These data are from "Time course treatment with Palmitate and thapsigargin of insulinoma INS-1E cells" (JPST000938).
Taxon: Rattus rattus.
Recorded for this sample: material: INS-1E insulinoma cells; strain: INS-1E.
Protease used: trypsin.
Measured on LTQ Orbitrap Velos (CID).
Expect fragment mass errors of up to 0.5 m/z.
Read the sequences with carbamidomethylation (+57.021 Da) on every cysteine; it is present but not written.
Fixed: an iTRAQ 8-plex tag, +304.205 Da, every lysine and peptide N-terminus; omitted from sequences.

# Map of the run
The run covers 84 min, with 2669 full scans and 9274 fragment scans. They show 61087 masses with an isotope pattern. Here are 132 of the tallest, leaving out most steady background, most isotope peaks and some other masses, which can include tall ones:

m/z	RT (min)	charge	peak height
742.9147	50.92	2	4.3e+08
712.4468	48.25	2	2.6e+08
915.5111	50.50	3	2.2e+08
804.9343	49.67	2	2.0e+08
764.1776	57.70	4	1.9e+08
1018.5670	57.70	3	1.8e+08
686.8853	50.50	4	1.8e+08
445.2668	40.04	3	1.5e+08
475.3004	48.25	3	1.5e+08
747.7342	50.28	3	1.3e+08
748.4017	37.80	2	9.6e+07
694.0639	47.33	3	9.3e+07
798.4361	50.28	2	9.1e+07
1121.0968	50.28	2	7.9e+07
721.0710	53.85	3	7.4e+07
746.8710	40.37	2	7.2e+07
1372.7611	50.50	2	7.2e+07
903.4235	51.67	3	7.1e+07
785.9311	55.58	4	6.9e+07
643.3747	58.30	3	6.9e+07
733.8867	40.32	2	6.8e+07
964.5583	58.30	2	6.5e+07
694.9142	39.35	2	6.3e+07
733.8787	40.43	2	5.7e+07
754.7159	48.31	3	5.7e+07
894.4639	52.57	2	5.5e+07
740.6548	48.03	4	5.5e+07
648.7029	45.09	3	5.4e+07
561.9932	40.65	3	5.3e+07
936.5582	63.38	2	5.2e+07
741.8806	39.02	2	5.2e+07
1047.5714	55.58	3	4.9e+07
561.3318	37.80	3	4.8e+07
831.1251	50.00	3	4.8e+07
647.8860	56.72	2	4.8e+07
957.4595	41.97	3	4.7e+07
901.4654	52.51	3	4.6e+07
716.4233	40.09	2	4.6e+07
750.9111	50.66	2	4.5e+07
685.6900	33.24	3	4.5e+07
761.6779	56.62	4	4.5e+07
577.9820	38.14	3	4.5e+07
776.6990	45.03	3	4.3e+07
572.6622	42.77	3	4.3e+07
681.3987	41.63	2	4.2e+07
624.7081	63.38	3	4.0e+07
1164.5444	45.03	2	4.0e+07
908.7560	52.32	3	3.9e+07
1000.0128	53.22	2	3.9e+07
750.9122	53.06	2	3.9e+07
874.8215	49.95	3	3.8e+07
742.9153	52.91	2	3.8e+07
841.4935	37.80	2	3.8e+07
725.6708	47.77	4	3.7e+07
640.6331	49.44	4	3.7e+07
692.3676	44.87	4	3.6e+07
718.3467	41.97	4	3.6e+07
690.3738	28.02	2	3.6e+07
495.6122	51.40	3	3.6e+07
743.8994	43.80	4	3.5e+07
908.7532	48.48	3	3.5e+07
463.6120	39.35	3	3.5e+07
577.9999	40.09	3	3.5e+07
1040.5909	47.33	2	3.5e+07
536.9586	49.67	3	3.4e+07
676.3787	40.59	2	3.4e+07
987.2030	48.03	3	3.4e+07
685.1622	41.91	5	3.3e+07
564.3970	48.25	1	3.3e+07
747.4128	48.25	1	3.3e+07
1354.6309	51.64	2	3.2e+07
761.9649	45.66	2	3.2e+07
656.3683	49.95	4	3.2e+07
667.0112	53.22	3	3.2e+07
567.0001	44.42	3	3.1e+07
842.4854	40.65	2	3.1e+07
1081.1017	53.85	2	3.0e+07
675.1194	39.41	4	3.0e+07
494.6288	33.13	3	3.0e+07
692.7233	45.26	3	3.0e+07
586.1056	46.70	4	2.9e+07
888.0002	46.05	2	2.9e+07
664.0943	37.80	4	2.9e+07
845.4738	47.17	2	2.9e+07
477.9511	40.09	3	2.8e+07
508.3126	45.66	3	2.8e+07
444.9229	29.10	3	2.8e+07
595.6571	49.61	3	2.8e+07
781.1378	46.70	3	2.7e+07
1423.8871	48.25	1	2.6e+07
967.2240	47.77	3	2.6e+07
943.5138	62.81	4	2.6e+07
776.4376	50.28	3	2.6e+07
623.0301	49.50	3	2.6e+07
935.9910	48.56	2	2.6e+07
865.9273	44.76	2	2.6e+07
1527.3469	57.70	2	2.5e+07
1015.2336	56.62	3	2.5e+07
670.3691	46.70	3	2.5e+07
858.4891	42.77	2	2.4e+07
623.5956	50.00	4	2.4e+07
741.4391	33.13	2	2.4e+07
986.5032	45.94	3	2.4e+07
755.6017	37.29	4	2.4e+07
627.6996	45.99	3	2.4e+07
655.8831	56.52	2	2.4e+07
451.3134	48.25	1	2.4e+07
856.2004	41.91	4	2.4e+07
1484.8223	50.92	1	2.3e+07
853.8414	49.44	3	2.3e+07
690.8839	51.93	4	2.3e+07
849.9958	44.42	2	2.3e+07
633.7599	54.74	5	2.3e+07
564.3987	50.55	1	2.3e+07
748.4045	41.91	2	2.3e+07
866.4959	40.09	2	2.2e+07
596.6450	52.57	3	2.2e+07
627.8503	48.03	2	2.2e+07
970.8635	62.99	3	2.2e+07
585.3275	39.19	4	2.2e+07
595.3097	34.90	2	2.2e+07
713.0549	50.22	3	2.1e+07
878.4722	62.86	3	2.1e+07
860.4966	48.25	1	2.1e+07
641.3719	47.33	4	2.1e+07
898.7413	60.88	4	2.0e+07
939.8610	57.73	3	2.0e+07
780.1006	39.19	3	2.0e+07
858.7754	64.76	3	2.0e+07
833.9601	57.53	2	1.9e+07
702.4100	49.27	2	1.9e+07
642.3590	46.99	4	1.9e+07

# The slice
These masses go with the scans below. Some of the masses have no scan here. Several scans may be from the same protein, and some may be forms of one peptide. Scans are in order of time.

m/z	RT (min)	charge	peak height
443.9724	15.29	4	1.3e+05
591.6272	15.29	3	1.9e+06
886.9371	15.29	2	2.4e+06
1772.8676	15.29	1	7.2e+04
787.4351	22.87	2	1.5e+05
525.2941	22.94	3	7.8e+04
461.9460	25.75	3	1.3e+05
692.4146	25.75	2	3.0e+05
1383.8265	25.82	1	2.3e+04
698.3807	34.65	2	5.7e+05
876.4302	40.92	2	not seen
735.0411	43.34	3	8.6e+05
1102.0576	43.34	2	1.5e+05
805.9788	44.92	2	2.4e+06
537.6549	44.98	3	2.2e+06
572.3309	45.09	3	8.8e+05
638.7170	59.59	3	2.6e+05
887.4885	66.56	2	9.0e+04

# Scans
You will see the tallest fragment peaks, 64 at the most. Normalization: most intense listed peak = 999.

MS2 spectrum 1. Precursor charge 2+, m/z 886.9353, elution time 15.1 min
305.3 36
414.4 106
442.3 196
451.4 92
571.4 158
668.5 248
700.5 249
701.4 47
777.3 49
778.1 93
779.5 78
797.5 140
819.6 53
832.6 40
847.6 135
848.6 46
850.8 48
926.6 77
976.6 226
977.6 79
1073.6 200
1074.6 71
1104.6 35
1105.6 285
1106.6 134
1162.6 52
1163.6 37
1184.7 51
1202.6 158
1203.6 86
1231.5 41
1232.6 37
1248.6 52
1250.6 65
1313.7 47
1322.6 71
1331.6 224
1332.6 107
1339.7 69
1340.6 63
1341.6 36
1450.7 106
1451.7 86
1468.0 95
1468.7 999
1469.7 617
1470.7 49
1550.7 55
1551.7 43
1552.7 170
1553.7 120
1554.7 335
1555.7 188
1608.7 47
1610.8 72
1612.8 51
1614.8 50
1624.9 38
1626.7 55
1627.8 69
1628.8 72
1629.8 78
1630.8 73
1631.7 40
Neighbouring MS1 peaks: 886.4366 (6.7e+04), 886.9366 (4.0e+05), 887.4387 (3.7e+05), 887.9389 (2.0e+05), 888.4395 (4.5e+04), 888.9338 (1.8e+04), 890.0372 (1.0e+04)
Peptide matches:
#1 HEEFEEGCK	firm, 99%
What each peak is: a1 at 414.4 | b1 at 442.3 | y1 at 451.4 | b2 at 571.4 | y3 at 668.5 | b3 at 700.5 | b3 isotope at 701.4 | y4-H2O at 779.5 | y4 at 797.5 | a4 at 819.6 | b4 at 847.6 | b4 isotope at 848.6 | y5 at 926.6 | b5 at 976.6 | b5 isotope at 977.6 | y6 at 1073.6 | y6 isotope at 1074.6 | b6 at 1105.6 | b6 isotope at 1106.6 | b7 at 1162.6 | b7 isotope at 1163.6 | y7-H2O at 1184.7 | y7 at 1202.6 | y7 isotope at 1203.6 | y8-H2O at 1313.7 | b8 at 1322.6 | y8 at 1331.6 | y8 isotope at 1332.6

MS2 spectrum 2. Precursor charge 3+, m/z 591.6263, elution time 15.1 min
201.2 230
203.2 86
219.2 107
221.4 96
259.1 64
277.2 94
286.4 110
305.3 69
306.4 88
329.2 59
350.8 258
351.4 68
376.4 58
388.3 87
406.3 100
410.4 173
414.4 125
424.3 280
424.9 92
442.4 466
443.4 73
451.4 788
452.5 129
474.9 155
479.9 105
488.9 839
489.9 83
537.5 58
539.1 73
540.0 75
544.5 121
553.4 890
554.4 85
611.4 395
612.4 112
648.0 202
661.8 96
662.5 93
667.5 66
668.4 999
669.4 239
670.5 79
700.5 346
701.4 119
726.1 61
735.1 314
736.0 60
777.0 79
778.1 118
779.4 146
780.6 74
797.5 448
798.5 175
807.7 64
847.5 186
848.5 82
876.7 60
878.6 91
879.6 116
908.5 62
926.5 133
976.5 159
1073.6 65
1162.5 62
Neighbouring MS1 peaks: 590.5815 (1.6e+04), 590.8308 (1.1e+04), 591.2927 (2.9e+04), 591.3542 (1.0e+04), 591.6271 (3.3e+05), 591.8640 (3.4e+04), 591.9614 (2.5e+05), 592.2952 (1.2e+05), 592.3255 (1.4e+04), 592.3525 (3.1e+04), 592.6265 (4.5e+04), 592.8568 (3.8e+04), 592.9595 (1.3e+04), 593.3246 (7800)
The same neutral mass as scan 1, at another charge and at about the same time. Recurring here: scan 1's b4, b5, b7, y1, y3, y4, y5 and y6.
Peptide matches:
#1 HEEFEEGCK	firm, 99%
What each peak is: b2²⁺ at 286.4 | y2²⁺ at 306.4 | b3²⁺ at 350.8 | a1 at 414.4 | b4²⁺ at 424.3 | b1 at 442.4 | b1 isotope at 443.4 | y1 at 451.4 | y1 isotope at 452.5 | b5-H2O²⁺ at 479.9 | b5²⁺ at 488.9 | y6²⁺ at 537.5 | b6-H2O²⁺ at 544.5 | b6²⁺ at 553.4 | y2 at 611.4 | y2 isotope at 612.4 | b8²⁺ at 661.8 | y3 at 668.4 | y3 isotope at 669.4 | b3 at 700.5 | b3 isotope at 701.4 | y4 at 797.5 | y4 isotope at 798.5 | b4 at 847.5 | b4 isotope at 848.5 | y5-H2O at 908.5 | y5 at 926.5 | b5 at 976.5 | y6 at 1073.6 | b7 at 1162.5

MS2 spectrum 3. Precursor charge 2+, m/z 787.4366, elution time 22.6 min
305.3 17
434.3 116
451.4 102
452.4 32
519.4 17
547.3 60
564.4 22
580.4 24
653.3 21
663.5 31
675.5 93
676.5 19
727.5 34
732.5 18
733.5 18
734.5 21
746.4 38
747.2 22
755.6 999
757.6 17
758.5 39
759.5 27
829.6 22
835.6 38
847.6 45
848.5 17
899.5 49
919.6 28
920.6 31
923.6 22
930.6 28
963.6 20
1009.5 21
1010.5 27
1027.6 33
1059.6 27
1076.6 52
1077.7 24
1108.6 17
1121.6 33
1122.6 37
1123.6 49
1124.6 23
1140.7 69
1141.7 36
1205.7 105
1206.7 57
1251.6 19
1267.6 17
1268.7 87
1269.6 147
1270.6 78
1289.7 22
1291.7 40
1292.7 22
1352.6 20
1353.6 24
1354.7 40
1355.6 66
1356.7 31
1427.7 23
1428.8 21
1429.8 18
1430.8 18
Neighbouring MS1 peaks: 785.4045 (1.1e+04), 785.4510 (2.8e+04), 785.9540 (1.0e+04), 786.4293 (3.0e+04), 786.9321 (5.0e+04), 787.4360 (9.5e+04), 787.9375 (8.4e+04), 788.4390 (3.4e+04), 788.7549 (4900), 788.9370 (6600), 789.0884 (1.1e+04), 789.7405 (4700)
Peptide matches:
#1 ELQTAM[+15.9949]EK	firm, 99%
What each peak is: b1 at 434.3 | y1 at 451.4 | y1 isotope at 452.4 | a2 at 519.4 | b2 at 547.3 | y2 at 580.4 | b3 at 675.5 | b3 isotope at 676.5 | y3 at 727.5 | b4-H2O at 758.5 | b5-H2O at 829.6 | b5 at 847.6 | b5 isotope at 848.5 | y5 at 899.5 | y6-H2O at 1009.5 | y6-NH3 at 1010.5 | y6 at 1027.6 | y7-H2O at 1122.6 | b7 at 1123.6 | b7 isotope at 1124.6 | y7 at 1140.7 | y7 isotope at 1141.7

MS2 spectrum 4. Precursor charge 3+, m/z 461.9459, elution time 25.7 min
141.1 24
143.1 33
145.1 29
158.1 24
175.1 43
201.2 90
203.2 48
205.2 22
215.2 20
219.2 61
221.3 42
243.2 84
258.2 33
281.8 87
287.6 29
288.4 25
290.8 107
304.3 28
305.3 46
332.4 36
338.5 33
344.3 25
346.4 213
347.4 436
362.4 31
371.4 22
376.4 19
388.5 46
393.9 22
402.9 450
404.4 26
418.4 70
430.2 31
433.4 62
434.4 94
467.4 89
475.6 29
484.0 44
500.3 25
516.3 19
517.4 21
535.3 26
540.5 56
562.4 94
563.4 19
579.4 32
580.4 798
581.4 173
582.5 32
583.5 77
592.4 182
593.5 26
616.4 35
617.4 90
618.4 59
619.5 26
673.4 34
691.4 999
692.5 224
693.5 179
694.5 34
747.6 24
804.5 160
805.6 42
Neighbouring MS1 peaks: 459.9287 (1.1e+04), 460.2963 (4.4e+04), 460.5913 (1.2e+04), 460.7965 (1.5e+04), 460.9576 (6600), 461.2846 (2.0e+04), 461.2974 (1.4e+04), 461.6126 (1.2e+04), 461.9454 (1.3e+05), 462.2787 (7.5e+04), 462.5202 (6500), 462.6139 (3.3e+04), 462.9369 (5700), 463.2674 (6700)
Peptide matches:
#1 ETGVIEK	good, 95%
What each peak is: y2²⁺ at 290.8 | b4²⁺ at 346.4 | y3²⁺ at 347.4 | b5²⁺ at 402.9 | b1 or y1-NH3 at 434.4 | b6²⁺ at 467.4 | b2 at 535.3 | y2-H2O at 562.4 | y2 at 580.4 | y2 isotope at 581.4 | b3 at 592.4 | b3 isotope at 593.5 | b4-H2O at 673.4 | b4 at 691.4 | b4 isotope at 692.5 | y3 at 693.5 | y3 isotope at 694.5 | b5 at 804.5 | b5 isotope at 805.6

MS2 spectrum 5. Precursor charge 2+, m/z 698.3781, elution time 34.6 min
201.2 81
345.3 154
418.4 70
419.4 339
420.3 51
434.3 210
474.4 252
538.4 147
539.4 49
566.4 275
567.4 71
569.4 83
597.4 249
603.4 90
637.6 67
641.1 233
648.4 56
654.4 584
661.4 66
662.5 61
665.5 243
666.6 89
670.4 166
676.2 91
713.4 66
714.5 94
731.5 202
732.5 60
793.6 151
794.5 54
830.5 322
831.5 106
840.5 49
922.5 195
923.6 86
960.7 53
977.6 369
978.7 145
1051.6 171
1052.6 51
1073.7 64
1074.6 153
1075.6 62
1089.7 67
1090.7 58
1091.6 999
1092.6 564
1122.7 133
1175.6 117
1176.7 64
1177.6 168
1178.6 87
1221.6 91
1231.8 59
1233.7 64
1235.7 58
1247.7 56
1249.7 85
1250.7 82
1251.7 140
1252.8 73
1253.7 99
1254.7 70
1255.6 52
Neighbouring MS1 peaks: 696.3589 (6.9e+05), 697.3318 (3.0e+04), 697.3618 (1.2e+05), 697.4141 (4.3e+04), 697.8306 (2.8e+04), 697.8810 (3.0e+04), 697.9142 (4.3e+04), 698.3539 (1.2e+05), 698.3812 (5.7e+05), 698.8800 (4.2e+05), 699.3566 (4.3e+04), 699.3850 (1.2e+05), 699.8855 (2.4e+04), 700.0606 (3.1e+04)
Peptide matches:
#1 NFVQEEAVR	firm, 99%
What each peak is: y3 at 345.3 | b1 at 419.4 | b1 isotope at 420.3 | y4 at 474.4 | a2 at 538.4 | b2 at 566.4 | b2 isotope at 567.4 | y5 at 603.4 | a3 at 637.6 | b3-NH3 at 648.4 | b3 at 665.5 | b3 isotope at 666.6 | y6-H2O at 713.4 | y6-NH3 at 714.5 | y6 at 731.5 | y6 isotope at 732.5 | b4 at 793.6 | b4 isotope at 794.5 | y7 at 830.5 | y7 isotope at 831.5 | b5 at 922.5 | b5 isotope at 923.6 | y8-NH3 at 960.7 | y8 at 977.6 | y8 isotope at 978.7 | b6 at 1051.6 | b6 isotope at 1052.6 | b7 at 1122.7 | b8 at 1221.6

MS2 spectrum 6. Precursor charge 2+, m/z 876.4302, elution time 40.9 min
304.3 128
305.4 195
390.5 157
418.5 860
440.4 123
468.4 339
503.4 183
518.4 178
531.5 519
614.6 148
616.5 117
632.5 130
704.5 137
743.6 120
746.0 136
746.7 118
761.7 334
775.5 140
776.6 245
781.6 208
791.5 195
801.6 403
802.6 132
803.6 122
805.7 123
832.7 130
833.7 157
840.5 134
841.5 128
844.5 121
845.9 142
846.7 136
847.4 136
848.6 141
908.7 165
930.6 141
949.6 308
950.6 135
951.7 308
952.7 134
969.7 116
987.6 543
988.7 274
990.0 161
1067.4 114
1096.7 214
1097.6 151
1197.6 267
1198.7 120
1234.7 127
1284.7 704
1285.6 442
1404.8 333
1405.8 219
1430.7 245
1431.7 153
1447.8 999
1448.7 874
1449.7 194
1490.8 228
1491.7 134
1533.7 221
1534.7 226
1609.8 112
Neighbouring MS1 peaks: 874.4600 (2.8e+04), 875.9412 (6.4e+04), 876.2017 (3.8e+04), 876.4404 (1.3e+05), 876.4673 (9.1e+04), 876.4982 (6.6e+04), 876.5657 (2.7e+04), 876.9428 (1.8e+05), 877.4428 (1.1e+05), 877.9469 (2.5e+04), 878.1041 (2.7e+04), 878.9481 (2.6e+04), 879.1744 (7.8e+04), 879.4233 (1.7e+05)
Peptide matches:
#1 YSTFSASGETIER	tentative, 55%
What each peak is: y2 at 304.3 | a1 at 440.4 | b1 at 468.4 | y4 at 518.4 | y6 at 704.5 | a4 at 775.5 | y7 at 791.5 | y8-H2O at 844.5 | y9 at 949.6 | y9 isotope at 950.6 | y10 at 1096.7 | y10 isotope at 1097.6 | y11 at 1197.6 | y11 isotope at 1198.7 | b9 at 1234.7 | y12 at 1284.7 | y12 isotope at 1285.6 | b11-H2O at 1430.7 | b11-H2O isotope at 1431.7

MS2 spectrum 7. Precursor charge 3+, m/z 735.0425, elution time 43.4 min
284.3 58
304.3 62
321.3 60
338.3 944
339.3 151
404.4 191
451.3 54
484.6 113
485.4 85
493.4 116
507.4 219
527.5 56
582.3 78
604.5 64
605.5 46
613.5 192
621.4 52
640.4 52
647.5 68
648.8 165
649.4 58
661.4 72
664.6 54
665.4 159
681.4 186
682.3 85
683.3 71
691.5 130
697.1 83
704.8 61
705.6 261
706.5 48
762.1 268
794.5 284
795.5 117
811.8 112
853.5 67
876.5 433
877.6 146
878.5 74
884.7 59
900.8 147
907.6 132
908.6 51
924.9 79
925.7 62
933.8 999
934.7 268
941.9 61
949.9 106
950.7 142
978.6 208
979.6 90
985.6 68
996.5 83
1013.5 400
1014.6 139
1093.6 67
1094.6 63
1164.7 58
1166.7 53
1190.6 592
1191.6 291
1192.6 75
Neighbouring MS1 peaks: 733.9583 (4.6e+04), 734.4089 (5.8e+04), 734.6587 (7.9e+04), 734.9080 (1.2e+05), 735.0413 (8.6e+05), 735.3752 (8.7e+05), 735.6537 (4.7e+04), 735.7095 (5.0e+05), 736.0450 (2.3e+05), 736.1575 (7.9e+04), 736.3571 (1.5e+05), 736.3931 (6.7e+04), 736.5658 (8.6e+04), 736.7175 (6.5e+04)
Peptide matches:
#1 VTCPNHPDAILVEDYR	firm, 99%
What each peak is: y2-NH3 at 321.3 | y2 at 338.3 | b1 at 404.4 | b6²⁺ at 507.4 | y4 at 582.3 | b8²⁺ at 613.5 | b3-H2O at 647.5 | b9²⁺ at 648.8 | y11²⁺ at 664.6 | b3 at 665.4 | y5 at 681.4 | y5 isotope at 682.3 | b10²⁺ at 705.6 | b11²⁺ at 762.1 | y6 at 794.5 | y6 isotope at 795.5 | b12²⁺ at 811.8 | y15²⁺ at 900.8 | y7 at 907.6 | y7 isotope at 908.6 | b14²⁺ at 933.8 | y8 at 978.6 | y8 isotope at 979.6 | a6 at 985.6 | b6-NH3 at 996.5 | b6 at 1013.5 | b6 isotope at 1014.6 | y10 at 1190.6 | y10 isotope at 1191.6

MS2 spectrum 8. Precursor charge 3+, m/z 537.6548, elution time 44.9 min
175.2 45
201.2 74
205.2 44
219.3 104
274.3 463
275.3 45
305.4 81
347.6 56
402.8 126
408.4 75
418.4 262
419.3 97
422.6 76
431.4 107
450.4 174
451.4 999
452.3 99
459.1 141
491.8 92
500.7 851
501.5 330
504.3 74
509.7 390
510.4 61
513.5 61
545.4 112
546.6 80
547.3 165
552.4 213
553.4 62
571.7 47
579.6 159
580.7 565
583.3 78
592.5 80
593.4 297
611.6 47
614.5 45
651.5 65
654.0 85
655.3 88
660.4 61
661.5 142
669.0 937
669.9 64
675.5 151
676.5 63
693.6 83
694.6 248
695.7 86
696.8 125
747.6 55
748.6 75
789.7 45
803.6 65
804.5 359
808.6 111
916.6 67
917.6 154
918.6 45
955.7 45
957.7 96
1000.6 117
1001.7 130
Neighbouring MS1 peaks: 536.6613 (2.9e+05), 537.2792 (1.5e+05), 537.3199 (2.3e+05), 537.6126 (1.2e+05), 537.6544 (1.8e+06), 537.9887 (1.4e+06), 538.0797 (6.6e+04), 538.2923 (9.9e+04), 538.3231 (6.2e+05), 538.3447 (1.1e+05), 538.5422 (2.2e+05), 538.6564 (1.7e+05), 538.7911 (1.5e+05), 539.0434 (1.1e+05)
Peptide matches:
#1 IEQELTAAK	firm, 99%
What each peak is: b2²⁺ at 274.3 | b4²⁺ at 402.8 | b1 at 418.4 | b1 isotope at 419.3 | b5-H2O²⁺ at 450.4 | y1 at 451.4 | y1 isotope at 452.3 | b6²⁺ at 509.7 | b7²⁺ at 545.4 | b2 at 547.3 | b8²⁺ at 580.7 | y3 at 593.4 | b3 at 675.5 | y4 at 694.6 | y4 isotope at 695.7 | y5-H2O at 789.7 | b4 at 804.5 | b5 at 917.6 | b6-H2O at 1000.6

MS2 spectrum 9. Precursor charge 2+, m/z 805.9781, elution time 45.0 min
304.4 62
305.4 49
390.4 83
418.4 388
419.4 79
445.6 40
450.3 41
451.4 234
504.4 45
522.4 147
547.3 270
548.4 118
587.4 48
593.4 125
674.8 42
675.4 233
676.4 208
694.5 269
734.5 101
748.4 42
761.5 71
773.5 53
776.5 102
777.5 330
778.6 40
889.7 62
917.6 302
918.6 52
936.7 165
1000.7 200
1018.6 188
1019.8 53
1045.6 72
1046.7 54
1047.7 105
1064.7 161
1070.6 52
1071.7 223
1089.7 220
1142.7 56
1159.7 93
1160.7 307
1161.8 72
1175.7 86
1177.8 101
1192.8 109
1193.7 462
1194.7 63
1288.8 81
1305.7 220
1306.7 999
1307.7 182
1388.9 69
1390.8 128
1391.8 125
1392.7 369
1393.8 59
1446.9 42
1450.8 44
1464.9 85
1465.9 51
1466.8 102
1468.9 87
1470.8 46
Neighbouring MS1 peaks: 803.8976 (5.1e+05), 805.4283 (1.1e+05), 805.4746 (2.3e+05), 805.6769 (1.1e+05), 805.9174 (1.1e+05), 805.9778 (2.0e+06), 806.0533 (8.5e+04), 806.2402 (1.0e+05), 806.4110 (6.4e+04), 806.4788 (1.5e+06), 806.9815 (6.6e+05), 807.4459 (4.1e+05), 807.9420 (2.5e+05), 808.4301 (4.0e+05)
Same neutral mass as scan 8, at another charge and at about the same time. The peaks in common include scan 8's b1, b2, b3, b5, y1, y3 and y4.
Peptide matches:
#1 IEQELTAAK	firm, 99%
What each peak is: a1 at 390.4 | b1 at 418.4 | b1 isotope at 419.4 | y1 at 451.4 | y2-H2O at 504.4 | y2 at 522.4 | b2 at 547.3 | b2 isotope at 548.4 | y3 at 593.4 | b3 at 675.4 | y4 at 694.5 | a4 at 776.5 | a5 at 889.7 | b5 at 917.6 | y6 at 936.7 | b6-H2O at 1000.7 | b6 at 1018.6 | b6 isotope at 1019.8 | y7-NH3 at 1047.7 | y7 at 1064.7 | b7-H2O at 1071.7 | b7 at 1089.7 | b8-H2O at 1142.7 | b8 at 1160.7 | b8 isotope at 1161.8 | y8-H2O at 1175.7 | y8 at 1193.7 | y8 isotope at 1194.7

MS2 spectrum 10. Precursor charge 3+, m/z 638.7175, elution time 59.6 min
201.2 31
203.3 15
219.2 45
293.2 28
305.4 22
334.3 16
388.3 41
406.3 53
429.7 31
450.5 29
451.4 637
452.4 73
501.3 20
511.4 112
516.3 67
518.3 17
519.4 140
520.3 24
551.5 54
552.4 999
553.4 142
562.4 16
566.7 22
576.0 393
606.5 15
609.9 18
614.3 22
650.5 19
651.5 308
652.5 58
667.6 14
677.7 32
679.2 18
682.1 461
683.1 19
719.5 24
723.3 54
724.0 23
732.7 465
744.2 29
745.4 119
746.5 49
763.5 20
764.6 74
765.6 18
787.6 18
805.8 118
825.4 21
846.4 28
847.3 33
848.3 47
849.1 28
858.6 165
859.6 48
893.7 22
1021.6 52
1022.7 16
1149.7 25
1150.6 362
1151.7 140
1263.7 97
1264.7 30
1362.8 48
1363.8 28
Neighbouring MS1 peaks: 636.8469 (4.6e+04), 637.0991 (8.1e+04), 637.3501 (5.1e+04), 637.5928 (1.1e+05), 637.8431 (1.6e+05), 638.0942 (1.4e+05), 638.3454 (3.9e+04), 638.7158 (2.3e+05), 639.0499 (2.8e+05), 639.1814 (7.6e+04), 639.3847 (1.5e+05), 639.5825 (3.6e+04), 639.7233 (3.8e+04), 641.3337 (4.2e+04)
Peptide matches:
#1 TLPELYELVTK	firm, 99%
What each peak is: b1 at 406.3 | y1 at 451.4 | y1 isotope at 452.4 | b2-H2O at 501.3 | b6²⁺ at 511.4 | b2 at 519.4 | b2 isotope at 520.3 | y2 at 552.4 | y2 isotope at 553.4 | b7²⁺ at 576.0 | y3 at 651.5 | y3 isotope at 652.5 | b9²⁺ at 682.1 | b10²⁺ at 732.7 | b4 at 745.4 | y4 at 764.6 | y4 isotope at 765.6 | b5 at 858.6 | b5 isotope at 859.6 | y5 at 893.7 | b6 at 1021.6 | b6 isotope at 1022.7 | b7 at 1150.6 | b7 isotope at 1151.7 | b8 at 1263.7 | b8 isotope at 1264.7 | b9 at 1362.8 | b9 isotope at 1363.8

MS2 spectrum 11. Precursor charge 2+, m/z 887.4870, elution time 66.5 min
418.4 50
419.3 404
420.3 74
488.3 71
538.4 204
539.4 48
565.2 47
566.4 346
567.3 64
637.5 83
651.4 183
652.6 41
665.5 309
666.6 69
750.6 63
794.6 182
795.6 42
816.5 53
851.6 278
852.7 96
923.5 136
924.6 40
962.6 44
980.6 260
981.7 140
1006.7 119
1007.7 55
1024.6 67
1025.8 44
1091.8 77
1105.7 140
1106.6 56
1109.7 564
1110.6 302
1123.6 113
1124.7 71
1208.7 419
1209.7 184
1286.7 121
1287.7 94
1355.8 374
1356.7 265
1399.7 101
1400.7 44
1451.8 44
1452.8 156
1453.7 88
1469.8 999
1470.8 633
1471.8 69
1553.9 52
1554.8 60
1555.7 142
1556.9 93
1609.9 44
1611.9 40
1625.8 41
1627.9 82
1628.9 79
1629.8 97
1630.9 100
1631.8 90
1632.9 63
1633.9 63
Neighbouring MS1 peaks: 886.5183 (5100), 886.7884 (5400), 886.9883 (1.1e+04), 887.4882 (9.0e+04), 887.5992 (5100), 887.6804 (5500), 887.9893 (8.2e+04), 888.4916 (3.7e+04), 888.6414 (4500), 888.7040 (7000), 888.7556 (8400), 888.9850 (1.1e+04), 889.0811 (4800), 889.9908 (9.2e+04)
Peptide matches:
#1 NFVEETVYLLSR	firm, 99%
What each peak is: b1 at 419.3 | b1 isotope at 420.3 | y4 at 488.3 | a2 at 538.4 | b2 at 566.4 | b2 isotope at 567.3 | a3 at 637.5 | y5 at 651.4 | y5 isotope at 652.6 | b3 at 665.5 | b3 isotope at 666.6 | y6 at 750.6 | b4 at 794.6 | b4 isotope at 795.6 | y7 at 851.6 | y7 isotope at 852.7 | b5 at 923.5 | b5 isotope at 924.6 | y8-H2O at 962.6 | y8 at 980.6 | y8 isotope at 981.7 | b6-H2O at 1006.7 | b6 at 1024.6 | b6 isotope at 1025.8 | y9-H2O at 1091.8 | b7-H2O at 1105.7 | y9 at 1109.7 | y9 isotope at 1110.6 | b7 at 1123.6 | b7 isotope at 1124.7 | y10 at 1208.7 | y10 isotope at 1209.7 | b8 at 1286.7 | b8 isotope at 1287.7 | y11 at 1355.8 | y11 isotope at 1356.7 | b9 at 1399.7 | b9 isotope at 1400.7

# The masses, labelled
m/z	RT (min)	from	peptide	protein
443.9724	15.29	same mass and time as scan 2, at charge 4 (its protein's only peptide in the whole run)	HEEFEEGCK	Glod4 (rests on one peptide)
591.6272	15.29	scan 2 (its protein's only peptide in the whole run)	HEEFEEGCK	Glod4 (rests on one peptide)
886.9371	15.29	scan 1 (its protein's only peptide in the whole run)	HEEFEEGCK	Glod4 (rests on one peptide)
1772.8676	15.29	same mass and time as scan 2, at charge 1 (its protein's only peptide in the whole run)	HEEFEEGCK	Glod4 (rests on one peptide)
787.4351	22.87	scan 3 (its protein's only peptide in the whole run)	ELQTAM[+15.9949]EK	Mpp2 (rests on one peptide)
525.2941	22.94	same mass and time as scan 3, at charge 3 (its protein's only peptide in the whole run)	ELQTAM[+15.9949]EK	Mpp2 (rests on one peptide)
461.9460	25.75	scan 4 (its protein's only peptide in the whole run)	ETGVIEK	Csde1 (rests on one peptide)
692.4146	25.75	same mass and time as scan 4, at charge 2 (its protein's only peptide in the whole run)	ETGVIEK	Csde1 (rests on one peptide)
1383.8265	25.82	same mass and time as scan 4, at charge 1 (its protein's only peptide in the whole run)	ETGVIEK	Csde1 (rests on one peptide)
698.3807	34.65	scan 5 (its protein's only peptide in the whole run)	NFVQEEAVR	Cep97 (rests on one peptide)
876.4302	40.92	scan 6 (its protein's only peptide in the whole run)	YSTFSASGETIER (uncertain)	Wnk3, if the peptide is right (rests on one peptide)
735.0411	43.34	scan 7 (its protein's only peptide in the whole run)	VTCPNHPDAILVEDYR	Gtf2b (rests on one peptide)
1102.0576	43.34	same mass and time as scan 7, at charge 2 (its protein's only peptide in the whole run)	VTCPNHPDAILVEDYR	Gtf2b (rests on one peptide)
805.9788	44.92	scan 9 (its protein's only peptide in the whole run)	IEQELTAAK	Chmp4b (rests on one peptide)
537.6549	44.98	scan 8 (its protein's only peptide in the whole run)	IEQELTAAK	Chmp4b (rests on one peptide)
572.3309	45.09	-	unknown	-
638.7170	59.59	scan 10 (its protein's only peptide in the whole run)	TLPELYELVTK	Fuca2 (rests on one peptide)
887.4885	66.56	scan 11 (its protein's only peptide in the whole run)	NFVEETVYLLSR	Vps41 (rests on one peptide)